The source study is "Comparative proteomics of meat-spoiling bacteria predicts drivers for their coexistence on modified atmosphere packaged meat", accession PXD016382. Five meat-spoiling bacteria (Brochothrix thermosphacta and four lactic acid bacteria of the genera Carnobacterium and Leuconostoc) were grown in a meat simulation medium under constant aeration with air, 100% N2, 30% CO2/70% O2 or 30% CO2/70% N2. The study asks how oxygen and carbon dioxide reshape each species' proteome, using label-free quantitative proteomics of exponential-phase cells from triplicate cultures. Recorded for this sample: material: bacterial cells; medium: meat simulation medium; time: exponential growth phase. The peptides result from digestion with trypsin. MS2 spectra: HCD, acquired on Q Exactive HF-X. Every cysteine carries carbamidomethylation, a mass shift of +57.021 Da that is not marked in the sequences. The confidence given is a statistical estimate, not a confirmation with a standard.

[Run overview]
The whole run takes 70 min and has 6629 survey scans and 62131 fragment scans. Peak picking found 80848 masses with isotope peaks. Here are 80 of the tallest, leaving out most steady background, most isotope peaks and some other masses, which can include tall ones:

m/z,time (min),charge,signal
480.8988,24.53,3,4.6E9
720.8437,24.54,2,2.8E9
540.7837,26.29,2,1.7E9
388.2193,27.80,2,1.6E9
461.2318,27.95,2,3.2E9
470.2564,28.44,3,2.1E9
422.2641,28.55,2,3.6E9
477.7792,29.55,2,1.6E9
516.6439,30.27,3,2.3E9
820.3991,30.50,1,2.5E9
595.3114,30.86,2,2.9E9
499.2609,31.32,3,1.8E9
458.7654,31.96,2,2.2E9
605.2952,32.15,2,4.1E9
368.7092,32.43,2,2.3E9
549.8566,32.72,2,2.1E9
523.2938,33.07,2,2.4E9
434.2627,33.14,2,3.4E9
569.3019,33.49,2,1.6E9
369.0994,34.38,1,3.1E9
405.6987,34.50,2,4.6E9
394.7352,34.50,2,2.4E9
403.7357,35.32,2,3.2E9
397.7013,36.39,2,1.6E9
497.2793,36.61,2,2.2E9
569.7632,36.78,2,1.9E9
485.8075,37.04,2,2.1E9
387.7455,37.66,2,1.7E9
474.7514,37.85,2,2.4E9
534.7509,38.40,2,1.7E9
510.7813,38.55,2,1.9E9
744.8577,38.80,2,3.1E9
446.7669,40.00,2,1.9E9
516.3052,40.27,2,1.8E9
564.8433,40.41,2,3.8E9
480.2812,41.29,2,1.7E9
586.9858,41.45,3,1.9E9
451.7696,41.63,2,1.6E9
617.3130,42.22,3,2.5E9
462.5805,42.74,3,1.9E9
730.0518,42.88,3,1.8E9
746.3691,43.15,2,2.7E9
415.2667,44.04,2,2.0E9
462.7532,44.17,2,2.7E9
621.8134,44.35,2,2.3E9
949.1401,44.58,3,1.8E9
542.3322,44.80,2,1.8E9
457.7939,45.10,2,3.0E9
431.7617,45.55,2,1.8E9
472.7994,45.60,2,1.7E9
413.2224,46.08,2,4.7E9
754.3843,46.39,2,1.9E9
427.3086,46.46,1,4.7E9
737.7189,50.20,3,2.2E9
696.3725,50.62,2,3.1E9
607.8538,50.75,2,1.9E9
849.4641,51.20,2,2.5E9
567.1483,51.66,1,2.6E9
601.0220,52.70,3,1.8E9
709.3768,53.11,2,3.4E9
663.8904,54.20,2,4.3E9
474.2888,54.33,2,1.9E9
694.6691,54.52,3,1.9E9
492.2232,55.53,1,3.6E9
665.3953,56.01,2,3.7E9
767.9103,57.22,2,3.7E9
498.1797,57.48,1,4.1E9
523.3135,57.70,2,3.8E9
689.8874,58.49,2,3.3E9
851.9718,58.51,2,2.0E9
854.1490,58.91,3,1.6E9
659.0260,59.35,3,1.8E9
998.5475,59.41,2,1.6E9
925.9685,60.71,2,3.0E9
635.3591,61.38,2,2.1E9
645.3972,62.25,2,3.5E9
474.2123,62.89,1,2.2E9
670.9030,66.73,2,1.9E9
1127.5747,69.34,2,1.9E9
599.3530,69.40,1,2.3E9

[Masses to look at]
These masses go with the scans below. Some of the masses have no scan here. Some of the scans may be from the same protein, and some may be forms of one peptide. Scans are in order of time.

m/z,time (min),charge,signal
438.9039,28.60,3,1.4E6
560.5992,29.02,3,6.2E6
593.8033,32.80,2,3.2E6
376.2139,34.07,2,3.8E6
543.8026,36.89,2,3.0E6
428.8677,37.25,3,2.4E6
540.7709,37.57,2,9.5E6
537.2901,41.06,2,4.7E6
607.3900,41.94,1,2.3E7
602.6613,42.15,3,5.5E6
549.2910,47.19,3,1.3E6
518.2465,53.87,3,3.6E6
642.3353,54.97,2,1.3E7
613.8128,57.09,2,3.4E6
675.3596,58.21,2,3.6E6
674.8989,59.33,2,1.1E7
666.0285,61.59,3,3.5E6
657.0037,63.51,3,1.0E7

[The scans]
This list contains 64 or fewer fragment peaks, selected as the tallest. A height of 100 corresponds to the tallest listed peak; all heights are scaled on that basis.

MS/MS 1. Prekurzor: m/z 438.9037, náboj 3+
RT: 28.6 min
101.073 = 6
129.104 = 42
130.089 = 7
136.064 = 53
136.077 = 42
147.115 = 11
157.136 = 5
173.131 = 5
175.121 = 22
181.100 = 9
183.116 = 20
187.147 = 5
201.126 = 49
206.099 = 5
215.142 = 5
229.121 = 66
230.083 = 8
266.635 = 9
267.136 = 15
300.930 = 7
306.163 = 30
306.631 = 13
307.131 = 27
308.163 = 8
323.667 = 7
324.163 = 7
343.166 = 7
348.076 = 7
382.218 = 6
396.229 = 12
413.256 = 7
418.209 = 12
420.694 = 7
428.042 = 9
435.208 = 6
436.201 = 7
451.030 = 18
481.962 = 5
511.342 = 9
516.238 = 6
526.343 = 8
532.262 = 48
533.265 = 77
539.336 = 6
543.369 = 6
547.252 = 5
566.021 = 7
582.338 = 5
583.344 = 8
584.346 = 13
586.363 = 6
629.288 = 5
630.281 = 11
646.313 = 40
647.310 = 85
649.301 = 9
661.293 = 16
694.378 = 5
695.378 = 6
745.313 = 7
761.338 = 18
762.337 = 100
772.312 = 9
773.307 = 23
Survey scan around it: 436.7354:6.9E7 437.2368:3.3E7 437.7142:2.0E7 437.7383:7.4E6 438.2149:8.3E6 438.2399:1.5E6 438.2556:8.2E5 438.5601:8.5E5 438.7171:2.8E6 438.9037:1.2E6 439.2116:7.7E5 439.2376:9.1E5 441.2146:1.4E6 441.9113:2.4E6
Peak identities: {"y1": 175.121, "y3": 418.209, "y4": 547.252, "y5": 661.293, "b4": 413.256, "b5": 526.343, "b4-NH3": 396.229, "immonium Q": 101.073}
What it could be:
  KGLNLQNENER (confidence 90%)
From: DNA primase (dnaG, A0AAW9JQV8)

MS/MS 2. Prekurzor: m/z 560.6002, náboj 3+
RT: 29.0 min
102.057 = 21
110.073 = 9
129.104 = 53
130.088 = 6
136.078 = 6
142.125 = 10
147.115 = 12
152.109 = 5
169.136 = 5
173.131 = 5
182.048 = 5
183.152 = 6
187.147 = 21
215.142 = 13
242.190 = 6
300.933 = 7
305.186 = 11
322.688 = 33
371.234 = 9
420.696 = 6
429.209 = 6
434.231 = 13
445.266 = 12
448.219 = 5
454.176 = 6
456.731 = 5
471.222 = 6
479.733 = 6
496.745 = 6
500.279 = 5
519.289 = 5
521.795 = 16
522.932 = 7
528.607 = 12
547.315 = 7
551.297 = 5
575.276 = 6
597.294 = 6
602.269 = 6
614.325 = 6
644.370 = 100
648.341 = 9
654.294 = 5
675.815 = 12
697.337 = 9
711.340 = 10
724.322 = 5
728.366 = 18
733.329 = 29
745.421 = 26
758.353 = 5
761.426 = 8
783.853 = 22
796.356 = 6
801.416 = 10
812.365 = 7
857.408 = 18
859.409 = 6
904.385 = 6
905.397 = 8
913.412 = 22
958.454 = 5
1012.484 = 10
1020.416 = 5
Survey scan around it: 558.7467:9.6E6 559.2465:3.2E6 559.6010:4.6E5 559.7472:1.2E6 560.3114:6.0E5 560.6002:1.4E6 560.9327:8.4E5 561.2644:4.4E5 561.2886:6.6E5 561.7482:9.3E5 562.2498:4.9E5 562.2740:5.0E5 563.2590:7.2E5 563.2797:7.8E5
Peak identities: {"y6": 697.337, "y7": 812.365, "y8": 913.412, "y9": 1012.484, "y10^2+": 575.276, "y13^2+": 675.815, "y14^2+": 733.329, "y15^2+": 783.853, "b2": 215.142, "y14-H2O^2+": 724.322, "a2": 187.147, "immonium H": 110.073, "immonium Y": 136.078}
What it could be:
  LTDGGSHVTDYSNASR (confidence 99%)
From: Glycerol kinase (glpK, A0AAW9JWY8)

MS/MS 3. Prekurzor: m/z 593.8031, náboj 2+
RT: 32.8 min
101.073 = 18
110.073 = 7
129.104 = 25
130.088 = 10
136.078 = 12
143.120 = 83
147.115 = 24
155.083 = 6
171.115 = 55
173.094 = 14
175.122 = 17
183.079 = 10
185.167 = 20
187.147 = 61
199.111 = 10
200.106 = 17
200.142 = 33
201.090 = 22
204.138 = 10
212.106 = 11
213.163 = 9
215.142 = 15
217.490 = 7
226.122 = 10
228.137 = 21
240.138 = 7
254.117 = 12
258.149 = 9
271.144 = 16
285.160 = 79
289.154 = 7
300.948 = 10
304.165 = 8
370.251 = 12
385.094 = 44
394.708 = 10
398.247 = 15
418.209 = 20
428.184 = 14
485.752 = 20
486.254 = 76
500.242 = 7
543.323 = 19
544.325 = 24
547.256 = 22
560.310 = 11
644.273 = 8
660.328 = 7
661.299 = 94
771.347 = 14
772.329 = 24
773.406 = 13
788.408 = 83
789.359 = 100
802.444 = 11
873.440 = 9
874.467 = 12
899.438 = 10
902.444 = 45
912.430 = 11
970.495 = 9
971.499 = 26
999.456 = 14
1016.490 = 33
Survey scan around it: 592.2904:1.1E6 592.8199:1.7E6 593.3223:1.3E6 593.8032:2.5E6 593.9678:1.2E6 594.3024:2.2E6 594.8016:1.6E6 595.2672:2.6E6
Relative to scan 1, this peptide measures about 128.10 Da lighter. Shared peaks include that scan's y1, y3, y4 and y5. Moved by the same mass: that scan's b4 to 285.160 (b3 here), b5 to 398.247 (b4 here).
Peak identities: {"y1": 175.122, "y2": 304.165, "y3": 418.209, "y4": 547.256, "y5": 661.299, "y6": 789.359, "y7": 902.444, "y8": 1016.490, "b2": 171.115, "b3": 285.160, "b4": 398.247, "y5-NH3": 644.273, "y6-H2O": 771.347, "y6-NH3": 772.329, "y8-NH3": 999.456, "a2": 143.120, "a4": 370.251, "internal LN-CO": 200.142, "internal LN": 228.137, "immonium Q": 101.073}
What it could be:
  GLNLQNENER (confidence 99%)
From: DNA primase (dnaG, A0AAW9JQV8)

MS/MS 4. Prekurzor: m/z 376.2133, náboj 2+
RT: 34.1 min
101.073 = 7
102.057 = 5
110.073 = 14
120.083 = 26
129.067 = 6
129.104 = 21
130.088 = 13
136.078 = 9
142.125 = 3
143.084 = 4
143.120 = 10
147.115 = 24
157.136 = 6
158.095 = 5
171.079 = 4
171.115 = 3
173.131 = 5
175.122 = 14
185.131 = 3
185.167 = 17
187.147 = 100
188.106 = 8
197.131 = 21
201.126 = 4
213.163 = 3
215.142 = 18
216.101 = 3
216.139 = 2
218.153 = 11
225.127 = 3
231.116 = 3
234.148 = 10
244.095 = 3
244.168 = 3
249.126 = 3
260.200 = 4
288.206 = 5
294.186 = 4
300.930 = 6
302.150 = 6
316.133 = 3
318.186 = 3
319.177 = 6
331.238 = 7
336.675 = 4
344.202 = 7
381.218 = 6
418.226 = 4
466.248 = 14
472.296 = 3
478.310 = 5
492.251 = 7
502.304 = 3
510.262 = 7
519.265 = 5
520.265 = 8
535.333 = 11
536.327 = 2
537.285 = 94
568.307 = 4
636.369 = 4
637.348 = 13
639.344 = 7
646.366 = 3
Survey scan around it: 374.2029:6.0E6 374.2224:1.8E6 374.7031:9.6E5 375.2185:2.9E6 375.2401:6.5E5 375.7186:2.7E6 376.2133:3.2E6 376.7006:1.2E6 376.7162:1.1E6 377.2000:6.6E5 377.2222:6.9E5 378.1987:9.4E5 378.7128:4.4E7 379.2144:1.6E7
Peak identities: {"y1": 175.122, "y3": 319.177, "y4": 466.248, "y5": 537.285, "b2": 215.142, "y1-NH3": 158.095, "y3-NH3": 302.150, "y5-NH3": 520.265, "b2-H2O": 197.131, "a2": 187.147, "internal IA-CO": 157.136, "internal IA": 185.131, "immonium F": 120.083}
What it could be:
  TIAFSGR (confidence 98%)
From: DNA primase (dnaG, A0AAW9JQV8)

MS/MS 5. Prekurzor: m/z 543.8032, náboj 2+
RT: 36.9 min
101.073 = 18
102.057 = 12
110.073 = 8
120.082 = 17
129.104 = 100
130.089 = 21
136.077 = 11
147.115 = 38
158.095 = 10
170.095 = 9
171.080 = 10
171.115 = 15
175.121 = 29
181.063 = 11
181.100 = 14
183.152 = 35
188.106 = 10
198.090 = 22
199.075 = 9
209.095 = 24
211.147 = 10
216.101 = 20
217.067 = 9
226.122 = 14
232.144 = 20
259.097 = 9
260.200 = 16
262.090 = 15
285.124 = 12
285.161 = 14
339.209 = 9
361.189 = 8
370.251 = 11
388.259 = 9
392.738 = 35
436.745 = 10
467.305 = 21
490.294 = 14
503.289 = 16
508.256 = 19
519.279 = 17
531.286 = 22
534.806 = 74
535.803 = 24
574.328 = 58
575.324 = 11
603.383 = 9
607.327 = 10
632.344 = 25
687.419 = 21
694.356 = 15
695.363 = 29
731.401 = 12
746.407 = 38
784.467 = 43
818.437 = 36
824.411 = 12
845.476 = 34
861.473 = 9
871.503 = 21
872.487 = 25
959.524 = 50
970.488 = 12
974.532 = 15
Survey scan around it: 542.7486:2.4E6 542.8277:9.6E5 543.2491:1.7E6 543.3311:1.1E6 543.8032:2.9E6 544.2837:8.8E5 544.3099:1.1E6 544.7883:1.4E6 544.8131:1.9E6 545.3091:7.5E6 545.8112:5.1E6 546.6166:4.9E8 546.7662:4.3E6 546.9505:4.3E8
Peak identities: {"y1": 147.115, "y2": 260.200, "y3": 388.259, "y4": 503.289, "y5": 574.328, "y6": 687.419, "y7": 784.467, "y7^2+": 392.738, "y8": 871.503, "b2": 216.101, "y1-H2O": 129.104, "y1-NH3": 130.089, "y3-H2O": 370.251, "b2-H2O": 198.090, "b2-NH3": 199.075, "b3-H2O": 285.124, "a1": 101.073, "a2": 188.106}
What it could be:
  QSSPIADQLK (confidence 99%)
From: Glycerol kinase (glpK, A0AAW9JWY8)

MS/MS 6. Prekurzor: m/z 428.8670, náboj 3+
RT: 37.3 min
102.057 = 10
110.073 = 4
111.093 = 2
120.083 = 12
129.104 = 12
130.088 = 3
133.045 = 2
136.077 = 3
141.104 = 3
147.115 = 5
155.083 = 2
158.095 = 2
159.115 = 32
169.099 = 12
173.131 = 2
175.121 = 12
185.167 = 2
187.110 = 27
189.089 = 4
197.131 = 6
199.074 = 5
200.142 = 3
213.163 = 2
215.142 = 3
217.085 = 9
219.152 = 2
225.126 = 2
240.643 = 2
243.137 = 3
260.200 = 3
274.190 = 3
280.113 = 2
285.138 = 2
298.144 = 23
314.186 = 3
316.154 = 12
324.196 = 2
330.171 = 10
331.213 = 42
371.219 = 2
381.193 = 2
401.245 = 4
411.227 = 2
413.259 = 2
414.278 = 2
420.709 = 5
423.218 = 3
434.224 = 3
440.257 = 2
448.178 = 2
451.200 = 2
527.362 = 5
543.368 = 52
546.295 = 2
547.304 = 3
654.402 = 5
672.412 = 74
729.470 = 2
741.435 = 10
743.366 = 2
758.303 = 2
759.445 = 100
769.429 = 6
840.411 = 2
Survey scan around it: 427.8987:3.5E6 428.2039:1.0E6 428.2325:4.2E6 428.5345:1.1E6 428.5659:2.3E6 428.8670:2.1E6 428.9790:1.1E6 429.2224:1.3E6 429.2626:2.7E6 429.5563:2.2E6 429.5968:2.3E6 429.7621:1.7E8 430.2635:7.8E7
Peak identities: {"y1": 147.115, "y4": 451.200, "y6": 758.303, "y7^2+": 448.178, "y1-NH3": 130.088, "y2-NH3": 187.110, "b2-NH3": 225.126, "immonium H": 110.073, "immonium F": 120.083}
What it could be:
  QIFHCFSCGK via the M+1 peak (confidence 50%)
From: DNA primase (dnaG, A0AAW9JQV8), if the peptide is right

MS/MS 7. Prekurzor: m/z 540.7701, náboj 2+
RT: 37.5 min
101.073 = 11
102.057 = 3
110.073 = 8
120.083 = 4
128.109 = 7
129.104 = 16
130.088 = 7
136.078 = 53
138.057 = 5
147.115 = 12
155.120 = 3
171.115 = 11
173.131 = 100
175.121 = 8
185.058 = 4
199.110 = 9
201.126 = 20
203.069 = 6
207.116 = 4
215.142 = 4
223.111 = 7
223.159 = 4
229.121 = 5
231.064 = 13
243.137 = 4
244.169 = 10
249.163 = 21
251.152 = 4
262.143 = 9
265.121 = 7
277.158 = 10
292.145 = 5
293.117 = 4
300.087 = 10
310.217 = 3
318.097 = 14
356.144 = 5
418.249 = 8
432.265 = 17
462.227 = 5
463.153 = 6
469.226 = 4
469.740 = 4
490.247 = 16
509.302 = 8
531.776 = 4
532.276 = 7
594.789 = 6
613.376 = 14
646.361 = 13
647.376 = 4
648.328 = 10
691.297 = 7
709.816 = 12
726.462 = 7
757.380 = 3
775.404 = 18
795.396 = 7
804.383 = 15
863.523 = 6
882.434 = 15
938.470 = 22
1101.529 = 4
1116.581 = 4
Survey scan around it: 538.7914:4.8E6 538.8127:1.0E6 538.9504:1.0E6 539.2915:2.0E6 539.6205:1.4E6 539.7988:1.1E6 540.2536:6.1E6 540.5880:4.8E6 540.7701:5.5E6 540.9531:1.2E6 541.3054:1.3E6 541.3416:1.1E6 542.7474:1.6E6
Peak identities: {"y1": 147.115, "y2": 262.143, "y4": 462.227, "y6": 648.328, "y7": 795.396, "y8": 882.434, "y9^2+": 490.247, "b2": 199.110, "y1-H2O": 129.104, "y1-NH3": 130.088, "a2": 171.115, "immonium E": 102.057, "immonium F": 120.083}
What it could be:
  TPSFSVAEDK (confidence 99%)
From: DNA primase (dnaG, A0AAW9JQV8)

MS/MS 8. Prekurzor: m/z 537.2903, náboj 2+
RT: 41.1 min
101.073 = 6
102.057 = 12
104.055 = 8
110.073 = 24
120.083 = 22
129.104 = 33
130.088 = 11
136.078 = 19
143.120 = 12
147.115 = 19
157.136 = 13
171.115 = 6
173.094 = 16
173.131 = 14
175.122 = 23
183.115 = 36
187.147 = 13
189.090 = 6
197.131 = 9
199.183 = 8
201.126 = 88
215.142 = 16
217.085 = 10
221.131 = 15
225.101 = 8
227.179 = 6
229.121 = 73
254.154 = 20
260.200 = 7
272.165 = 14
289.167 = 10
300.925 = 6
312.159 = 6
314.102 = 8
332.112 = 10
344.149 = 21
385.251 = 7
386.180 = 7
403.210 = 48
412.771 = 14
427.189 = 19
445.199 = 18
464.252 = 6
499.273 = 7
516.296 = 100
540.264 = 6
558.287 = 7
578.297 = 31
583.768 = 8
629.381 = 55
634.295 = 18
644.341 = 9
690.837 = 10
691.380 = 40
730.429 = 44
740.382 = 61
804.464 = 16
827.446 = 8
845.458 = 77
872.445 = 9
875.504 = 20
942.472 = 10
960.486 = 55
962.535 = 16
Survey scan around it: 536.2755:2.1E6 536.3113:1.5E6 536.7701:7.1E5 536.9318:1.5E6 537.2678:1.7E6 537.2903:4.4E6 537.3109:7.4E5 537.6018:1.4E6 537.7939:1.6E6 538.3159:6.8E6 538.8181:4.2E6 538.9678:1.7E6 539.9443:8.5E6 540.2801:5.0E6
Peak identities: {"y1": 175.122, "y2": 289.167, "y3": 403.210, "y4": 516.296, "y5": 629.381, "y6": 730.429, "y7": 845.458, "y8": 960.486, "b2": 229.121, "b3": 344.149, "b4": 445.199, "b5": 558.287, "y3-NH3": 386.180, "y4-NH3": 499.273, "y7-H2O": 827.446, "y8-H2O": 942.472, "b4-H2O": 427.189, "a2": 201.126, "internal TL-CO": 187.147, "internal DT-CO": 189.090, "internal TL-H2O": 197.131, "internal LL-CO": 199.183, "internal TL": 215.142, "internal DT": 217.085, "internal LL": 227.179, "internal DDT-H2O": 314.102, "internal DDT": 332.112}
What it could be:
  LDDTLLNNR (confidence 99%)
From: DNA primase (dnaG, A0AAW9JQV8)

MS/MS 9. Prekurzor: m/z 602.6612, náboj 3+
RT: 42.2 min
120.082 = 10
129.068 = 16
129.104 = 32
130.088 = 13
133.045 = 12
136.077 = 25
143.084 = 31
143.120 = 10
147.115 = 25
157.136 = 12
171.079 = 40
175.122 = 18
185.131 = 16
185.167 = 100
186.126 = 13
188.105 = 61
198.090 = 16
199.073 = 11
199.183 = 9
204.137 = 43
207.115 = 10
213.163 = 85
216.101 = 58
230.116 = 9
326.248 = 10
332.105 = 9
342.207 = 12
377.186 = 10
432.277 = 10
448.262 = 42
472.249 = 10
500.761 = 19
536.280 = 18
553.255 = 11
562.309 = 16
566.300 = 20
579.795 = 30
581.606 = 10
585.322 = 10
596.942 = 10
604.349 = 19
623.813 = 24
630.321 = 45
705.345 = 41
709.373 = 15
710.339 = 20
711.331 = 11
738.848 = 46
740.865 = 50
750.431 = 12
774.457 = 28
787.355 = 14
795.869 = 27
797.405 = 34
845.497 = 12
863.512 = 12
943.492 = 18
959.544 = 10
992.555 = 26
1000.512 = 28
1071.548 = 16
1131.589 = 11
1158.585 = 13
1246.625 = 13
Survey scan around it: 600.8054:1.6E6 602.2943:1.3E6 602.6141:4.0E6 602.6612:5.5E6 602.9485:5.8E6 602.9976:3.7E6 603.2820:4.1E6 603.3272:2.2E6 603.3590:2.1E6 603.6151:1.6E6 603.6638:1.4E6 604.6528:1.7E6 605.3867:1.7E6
Peak identities: {"y1": 175.122, "y5": 604.349, "y7": 774.457, "y8": 845.497, "y9": 959.544, "y11": 1131.589, "y11^2+": 566.300, "y12": 1246.625, "y12^2+": 623.813, "y13^2+": 705.345, "y14^2+": 740.865, "y15^2+": 797.405, "b2": 213.163, "b3": 326.248, "a2": 185.167, "immonium Y": 136.077}
What it could be:
  VLIAYDGDNAGIEATKR (confidence 99%)
From: DNA primase (dnaG, A0AAW9JQV8)

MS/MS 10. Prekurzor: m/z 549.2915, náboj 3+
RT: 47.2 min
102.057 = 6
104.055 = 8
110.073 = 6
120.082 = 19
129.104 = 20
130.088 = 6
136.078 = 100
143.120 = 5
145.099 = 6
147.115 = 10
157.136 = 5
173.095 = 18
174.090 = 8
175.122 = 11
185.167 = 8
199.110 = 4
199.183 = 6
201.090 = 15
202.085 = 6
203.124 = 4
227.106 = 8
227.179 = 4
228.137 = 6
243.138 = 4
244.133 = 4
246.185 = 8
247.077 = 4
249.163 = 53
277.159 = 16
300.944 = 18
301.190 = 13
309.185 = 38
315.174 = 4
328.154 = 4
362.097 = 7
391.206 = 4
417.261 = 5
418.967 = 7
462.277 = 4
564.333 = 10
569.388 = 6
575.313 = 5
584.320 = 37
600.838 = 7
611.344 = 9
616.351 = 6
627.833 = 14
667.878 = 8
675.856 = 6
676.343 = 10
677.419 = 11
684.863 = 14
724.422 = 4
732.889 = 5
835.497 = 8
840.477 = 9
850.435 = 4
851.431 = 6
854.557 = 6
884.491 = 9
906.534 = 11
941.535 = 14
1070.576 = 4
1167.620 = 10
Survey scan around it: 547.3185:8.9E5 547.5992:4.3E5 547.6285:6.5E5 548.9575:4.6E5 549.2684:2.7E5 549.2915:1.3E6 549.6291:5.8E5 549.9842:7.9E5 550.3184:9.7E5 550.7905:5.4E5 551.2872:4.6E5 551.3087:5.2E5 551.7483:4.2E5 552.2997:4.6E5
Peak identities: {"y1": 175.122, "y3": 417.261, "y4": 564.333, "y5": 677.419, "y6": 840.477, "y7": 941.535, "y8": 1070.576, "y9": 1167.620, "y9^2+": 584.320, "y10^2+": 627.833, "y11^2+": 684.863, "b2": 277.159, "b3": 391.206, "y9-H2O^2+": 575.313, "y11-H2O^2+": 675.856, "y11-NH3^2+": 676.343, "y12-NH3^2+": 732.889, "a2": 249.163, "internal NS-CO": 174.090, "internal PE-CO": 199.110, "internal NS": 202.085, "internal PE": 227.106, "internal LN": 228.137, "internal PET": 328.154, "immonium E": 102.057, "immonium F": 120.082, "immonium Y": 136.078}
What it could be:
  YLNSPETYLFNKR via the M+1 peak (confidence 99%)
From: DNA primase (dnaG, A0AAW9JQV8)

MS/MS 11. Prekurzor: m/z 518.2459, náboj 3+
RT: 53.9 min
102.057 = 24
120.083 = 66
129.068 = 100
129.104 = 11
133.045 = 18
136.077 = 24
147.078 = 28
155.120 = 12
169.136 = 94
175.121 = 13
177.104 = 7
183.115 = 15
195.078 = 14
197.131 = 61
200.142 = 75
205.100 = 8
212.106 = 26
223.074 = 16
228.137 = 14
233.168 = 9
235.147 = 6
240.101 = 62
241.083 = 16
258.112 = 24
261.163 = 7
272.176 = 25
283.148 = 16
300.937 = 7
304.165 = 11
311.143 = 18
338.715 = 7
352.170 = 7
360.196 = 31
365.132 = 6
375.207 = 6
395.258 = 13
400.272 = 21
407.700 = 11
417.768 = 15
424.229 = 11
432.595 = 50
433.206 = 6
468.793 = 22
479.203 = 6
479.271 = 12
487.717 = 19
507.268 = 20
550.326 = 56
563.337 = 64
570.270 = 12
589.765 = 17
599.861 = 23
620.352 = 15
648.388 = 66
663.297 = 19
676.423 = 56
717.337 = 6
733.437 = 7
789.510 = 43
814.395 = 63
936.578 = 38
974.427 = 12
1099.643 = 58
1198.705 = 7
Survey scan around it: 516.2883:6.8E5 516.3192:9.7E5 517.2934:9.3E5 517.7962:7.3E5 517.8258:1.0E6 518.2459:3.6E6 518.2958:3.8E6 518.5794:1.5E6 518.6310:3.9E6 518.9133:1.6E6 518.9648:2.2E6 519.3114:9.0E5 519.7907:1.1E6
Peak identities: {"y1": 175.121, "y2": 304.165, "y3": 433.206, "y4": 570.270, "y5": 717.337, "y6": 814.395, "y6^2+": 407.700, "y7": 974.427, "y7^2+": 487.717, "y9^2+": 589.765, "y10^2+": 663.297, "b2": 228.137, "b3": 375.207, "y7-NH3^2+": 479.203, "a2": 200.142, "internal FGF": 352.170, "internal GFC": 365.132, "immonium E": 102.057, "immonium F": 120.083, "immonium C(cam)": 133.045}
What it could be:
  NLFGFCPFHEER (confidence 99%)
From: DNA primase (dnaG, A0AAW9JQV8)
Likely interfering peptide: EQPVYFLLYKPR, charge 3, m/z 518.30; its peaks: b2 258.112, y2 272.176, y3 400.272, y4 563.337, y5 676.423, y6 789.510, y7 936.578, y8 1099.643, y9 1198.705

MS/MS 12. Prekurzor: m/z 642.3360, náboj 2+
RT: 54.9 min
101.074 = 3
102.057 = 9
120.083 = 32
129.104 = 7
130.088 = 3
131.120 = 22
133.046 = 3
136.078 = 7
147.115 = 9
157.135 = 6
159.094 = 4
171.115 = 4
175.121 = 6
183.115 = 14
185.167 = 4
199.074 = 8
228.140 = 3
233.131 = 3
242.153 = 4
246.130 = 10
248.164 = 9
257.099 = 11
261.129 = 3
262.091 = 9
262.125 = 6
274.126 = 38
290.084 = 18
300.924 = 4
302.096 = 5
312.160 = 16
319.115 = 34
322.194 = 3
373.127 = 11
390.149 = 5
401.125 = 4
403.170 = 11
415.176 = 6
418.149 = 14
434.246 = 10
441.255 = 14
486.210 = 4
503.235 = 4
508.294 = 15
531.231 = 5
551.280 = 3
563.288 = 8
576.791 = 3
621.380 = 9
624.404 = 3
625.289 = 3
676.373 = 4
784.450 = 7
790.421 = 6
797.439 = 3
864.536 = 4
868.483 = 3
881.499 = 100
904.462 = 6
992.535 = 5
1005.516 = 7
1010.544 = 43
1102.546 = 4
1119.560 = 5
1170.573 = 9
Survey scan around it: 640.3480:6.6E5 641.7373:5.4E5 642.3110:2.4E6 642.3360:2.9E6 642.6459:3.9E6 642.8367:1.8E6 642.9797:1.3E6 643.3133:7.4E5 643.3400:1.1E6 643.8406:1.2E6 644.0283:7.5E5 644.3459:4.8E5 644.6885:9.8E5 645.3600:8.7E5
Peak identities: {"y1": 175.121, "y2": 322.194, "y4": 508.294, "y5": 621.380, "y6": 784.450, "y7": 881.499, "y7^2+": 441.255, "y8": 1010.544, "y9": 1170.573, "b2": 274.126, "b3": 403.170, "y8-H2O": 992.535, "y9-H2O^2+": 576.791, "a2": 246.130, "internal CE-CO": 262.091, "internal CE": 290.084, "immonium E": 102.057, "immonium F": 120.083, "immonium C(cam)": 133.046, "immonium Y": 136.078}
What it could be:
  ICEPYLSVFR (confidence 99%)
From: YggT family protein (RAK27_15940, A0AAW9JWY4)

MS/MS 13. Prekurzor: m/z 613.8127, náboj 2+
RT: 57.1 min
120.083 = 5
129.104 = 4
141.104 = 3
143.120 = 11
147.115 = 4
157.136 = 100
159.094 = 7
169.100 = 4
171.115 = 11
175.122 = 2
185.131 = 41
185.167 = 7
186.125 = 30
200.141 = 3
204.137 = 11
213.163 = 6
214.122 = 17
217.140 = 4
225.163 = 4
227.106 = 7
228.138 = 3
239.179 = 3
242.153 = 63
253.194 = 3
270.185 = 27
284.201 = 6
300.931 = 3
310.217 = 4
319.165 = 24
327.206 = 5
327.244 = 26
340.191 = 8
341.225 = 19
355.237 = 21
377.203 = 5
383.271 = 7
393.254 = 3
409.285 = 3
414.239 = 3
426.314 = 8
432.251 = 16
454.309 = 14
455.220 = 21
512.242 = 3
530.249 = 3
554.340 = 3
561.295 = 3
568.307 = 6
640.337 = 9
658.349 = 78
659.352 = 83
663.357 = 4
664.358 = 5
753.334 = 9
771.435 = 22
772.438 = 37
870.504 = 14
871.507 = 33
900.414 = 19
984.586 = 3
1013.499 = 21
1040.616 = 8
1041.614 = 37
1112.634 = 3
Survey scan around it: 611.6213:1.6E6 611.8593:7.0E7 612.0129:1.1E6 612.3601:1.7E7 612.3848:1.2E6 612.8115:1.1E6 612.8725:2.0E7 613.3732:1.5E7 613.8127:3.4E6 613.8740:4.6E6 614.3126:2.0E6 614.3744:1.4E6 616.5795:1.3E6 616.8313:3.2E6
Peak identities: {"y1": 175.122, "y3": 377.203, "y6": 753.334, "y7": 900.414, "y8": 1013.499, "b2": 214.122, "b3": 327.206, "a2": 186.125, "immonium F": 120.083}
What it could be:
  NVLFNFDMAR (confidence 90%)
From: DNA primase (dnaG, A0AAW9JQV8)

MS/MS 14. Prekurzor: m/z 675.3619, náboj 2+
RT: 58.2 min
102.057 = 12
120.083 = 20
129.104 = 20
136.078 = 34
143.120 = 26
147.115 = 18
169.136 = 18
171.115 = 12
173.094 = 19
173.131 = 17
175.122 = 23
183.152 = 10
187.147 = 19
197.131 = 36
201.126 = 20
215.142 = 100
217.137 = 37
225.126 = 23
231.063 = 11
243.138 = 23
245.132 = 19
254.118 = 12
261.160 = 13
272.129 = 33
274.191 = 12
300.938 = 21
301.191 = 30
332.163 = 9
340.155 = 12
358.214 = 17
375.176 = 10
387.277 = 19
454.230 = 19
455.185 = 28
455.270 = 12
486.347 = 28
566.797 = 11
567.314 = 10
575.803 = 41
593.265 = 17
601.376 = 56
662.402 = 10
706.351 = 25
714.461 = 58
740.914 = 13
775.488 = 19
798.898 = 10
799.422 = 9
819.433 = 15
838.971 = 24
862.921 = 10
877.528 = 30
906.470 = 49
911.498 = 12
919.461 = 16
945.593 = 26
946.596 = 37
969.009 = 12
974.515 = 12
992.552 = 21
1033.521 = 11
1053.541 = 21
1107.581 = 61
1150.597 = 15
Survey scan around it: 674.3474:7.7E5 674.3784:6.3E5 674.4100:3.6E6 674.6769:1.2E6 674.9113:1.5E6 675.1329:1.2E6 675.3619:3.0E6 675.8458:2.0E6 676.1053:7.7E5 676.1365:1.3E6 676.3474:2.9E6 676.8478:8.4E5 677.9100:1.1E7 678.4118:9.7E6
Peak identities: {"y1": 175.122, "y2": 274.191, "y3": 387.277, "y4": 486.347, "y5": 601.376, "y5^2+": 301.191, "y6": 714.461, "y7": 877.528, "y8": 992.552, "y9": 1107.581, "b2": 243.138, "b2-H2O": 225.126, "b3-H2O": 340.155, "b4-H2O": 455.185, "a1": 102.057, "a2": 215.142, "internal DD": 231.063, "immonium Y": 136.078}
What it could be:
  EIDDYLDVIVR (confidence 99%)
From: DNA primase (dnaG, A0AAW9JQV8)

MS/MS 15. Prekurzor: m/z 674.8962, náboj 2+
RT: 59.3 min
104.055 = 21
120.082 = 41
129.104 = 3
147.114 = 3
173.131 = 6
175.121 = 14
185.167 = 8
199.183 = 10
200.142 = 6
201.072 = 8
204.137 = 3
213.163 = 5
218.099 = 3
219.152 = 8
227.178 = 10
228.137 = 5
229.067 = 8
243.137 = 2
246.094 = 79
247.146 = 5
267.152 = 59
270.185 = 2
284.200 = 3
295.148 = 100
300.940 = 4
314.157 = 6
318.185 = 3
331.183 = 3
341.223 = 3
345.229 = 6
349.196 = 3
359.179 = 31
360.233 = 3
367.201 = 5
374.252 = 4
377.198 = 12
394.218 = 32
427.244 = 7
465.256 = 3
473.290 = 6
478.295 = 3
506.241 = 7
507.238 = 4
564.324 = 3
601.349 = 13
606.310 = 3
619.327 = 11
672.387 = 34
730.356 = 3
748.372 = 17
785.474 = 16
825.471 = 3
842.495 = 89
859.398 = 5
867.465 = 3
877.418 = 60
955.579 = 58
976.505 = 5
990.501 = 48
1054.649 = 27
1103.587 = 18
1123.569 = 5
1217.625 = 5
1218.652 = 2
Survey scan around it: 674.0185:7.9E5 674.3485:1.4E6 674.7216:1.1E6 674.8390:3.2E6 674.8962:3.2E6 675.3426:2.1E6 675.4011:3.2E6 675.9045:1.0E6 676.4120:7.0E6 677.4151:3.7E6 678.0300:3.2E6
Peak identities: {"y1": 175.121, "y3": 345.229, "y4": 473.290, "y5": 601.349, "y6": 672.387, "y7": 785.474, "y8": 842.495, "y9": 955.579, "y9^2+": 478.295, "y10": 1054.649, "b2": 295.148, "b3": 394.218, "b5": 564.324, "y8-NH3": 825.471, "a2": 267.152, "internal VL-CO": 185.167, "internal VL": 213.163, "internal FV-CO": 219.152, "internal FV": 247.146, "internal VLG": 270.185, "internal LGL": 284.200, "internal FVL": 360.233, "immonium F": 120.082}
What it could be:
  FFVLGLAQQGLR (confidence 99%)
From: YggT family protein (RAK27_15940, A0AAW9JWY4)

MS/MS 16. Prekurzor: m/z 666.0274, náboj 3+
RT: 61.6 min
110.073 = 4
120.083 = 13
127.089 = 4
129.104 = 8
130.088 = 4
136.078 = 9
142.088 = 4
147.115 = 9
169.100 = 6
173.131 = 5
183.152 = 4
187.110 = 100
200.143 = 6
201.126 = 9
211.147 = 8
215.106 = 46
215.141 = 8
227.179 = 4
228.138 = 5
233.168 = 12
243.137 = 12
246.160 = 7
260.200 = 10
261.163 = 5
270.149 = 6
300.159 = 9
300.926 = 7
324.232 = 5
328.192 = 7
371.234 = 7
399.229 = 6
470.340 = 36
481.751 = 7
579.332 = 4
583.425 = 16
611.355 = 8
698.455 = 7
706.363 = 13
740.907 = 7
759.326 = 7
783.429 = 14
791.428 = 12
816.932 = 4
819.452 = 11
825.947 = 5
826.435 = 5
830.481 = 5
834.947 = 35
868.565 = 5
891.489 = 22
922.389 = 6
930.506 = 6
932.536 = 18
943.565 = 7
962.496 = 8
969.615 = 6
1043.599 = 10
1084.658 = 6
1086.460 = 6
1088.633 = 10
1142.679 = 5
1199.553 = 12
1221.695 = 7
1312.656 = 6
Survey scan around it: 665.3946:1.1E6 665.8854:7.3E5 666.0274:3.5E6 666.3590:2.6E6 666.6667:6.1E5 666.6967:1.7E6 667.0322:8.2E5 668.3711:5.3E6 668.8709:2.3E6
Peak identities: {"y1": 147.115, "y2": 260.200, "y4": 470.340, "y5": 583.425, "y6": 698.455, "y8": 868.565, "y9": 969.615, "y11": 1221.695, "y11^2+": 611.355, "y13^2+": 740.907, "y14^2+": 791.428, "y15^2+": 834.947, "y16^2+": 891.489, "b2": 215.106, "b3": 328.192, "y1-H2O": 129.104, "y1-NH3": 130.088, "y15-H2O^2+": 825.947, "y15-NH3^2+": 826.435, "a2": 187.110, "internal IS-CO": 173.131, "internal IP-CO": 183.152, "internal IS": 201.126, "internal IP": 211.147, "internal LL": 227.179, "internal IPL": 324.232, "internal GIDI": 399.229, "immonium H": 110.073}
What it could be:
  DVISTMQHDTGIDIPLLK (confidence 99%)
From: Glycerol kinase (glpK, A0AAW9JWY8)

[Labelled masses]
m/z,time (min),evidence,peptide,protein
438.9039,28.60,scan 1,KGLNLQNENER,dnaG
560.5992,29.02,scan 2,LTDGGSHVTDYSNASR,glpK
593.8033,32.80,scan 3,GLNLQNENER,dnaG
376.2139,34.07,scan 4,TIAFSGR,dnaG
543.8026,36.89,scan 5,QSSPIADQLK,glpK
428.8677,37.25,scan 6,QIFHCFSCGK via the M+1 peak (uncertain),"dnaG, if the peptide is right"
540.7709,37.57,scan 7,TPSFSVAEDK,dnaG
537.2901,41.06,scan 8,LDDTLLNNR,dnaG
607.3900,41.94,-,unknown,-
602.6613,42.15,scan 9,VLIAYDGDNAGIEATKR,dnaG
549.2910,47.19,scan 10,YLNSPETYLFNKR via the M+1 peak,dnaG
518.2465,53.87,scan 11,NLFGFCPFHEER,dnaG
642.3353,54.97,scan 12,ICEPYLSVFR,YggT family protein (A0AAW9JWY4)
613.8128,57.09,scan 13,NVLFNFDMAR,dnaG
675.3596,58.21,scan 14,EIDDYLDVIVR,dnaG
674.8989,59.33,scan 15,FFVLGLAQQGLR,YggT family protein (A0AAW9JWY4)
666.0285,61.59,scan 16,DVISTMQHDTGIDIPLLK,glpK
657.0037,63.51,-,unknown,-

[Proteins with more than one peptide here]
- Scans 1, 3, 4, 7, 8, 9, 10, 11, 13 and 14: 10 peptides of DNA primase (dnaG, A0AAW9JQV8). These scans cover residues 35-56, 97-105, 219-225, 239-261, 313-329, 386-396 and 574-584 of its 628 residues. Scan 6 may belong here too.
- Scans 2, 5 and 16: 3 peptides of Glycerol kinase (glpK, A0AAW9JWY8). These scans cover residues 108-117, 174-189 and 391-408 of its 502 residues.
- Scans 12 and 15: 2 peptides of YggT family protein (RAK27_15940, A0AAW9JWY4). These scans cover residues 43-52 and 69-80 of its 86 residues.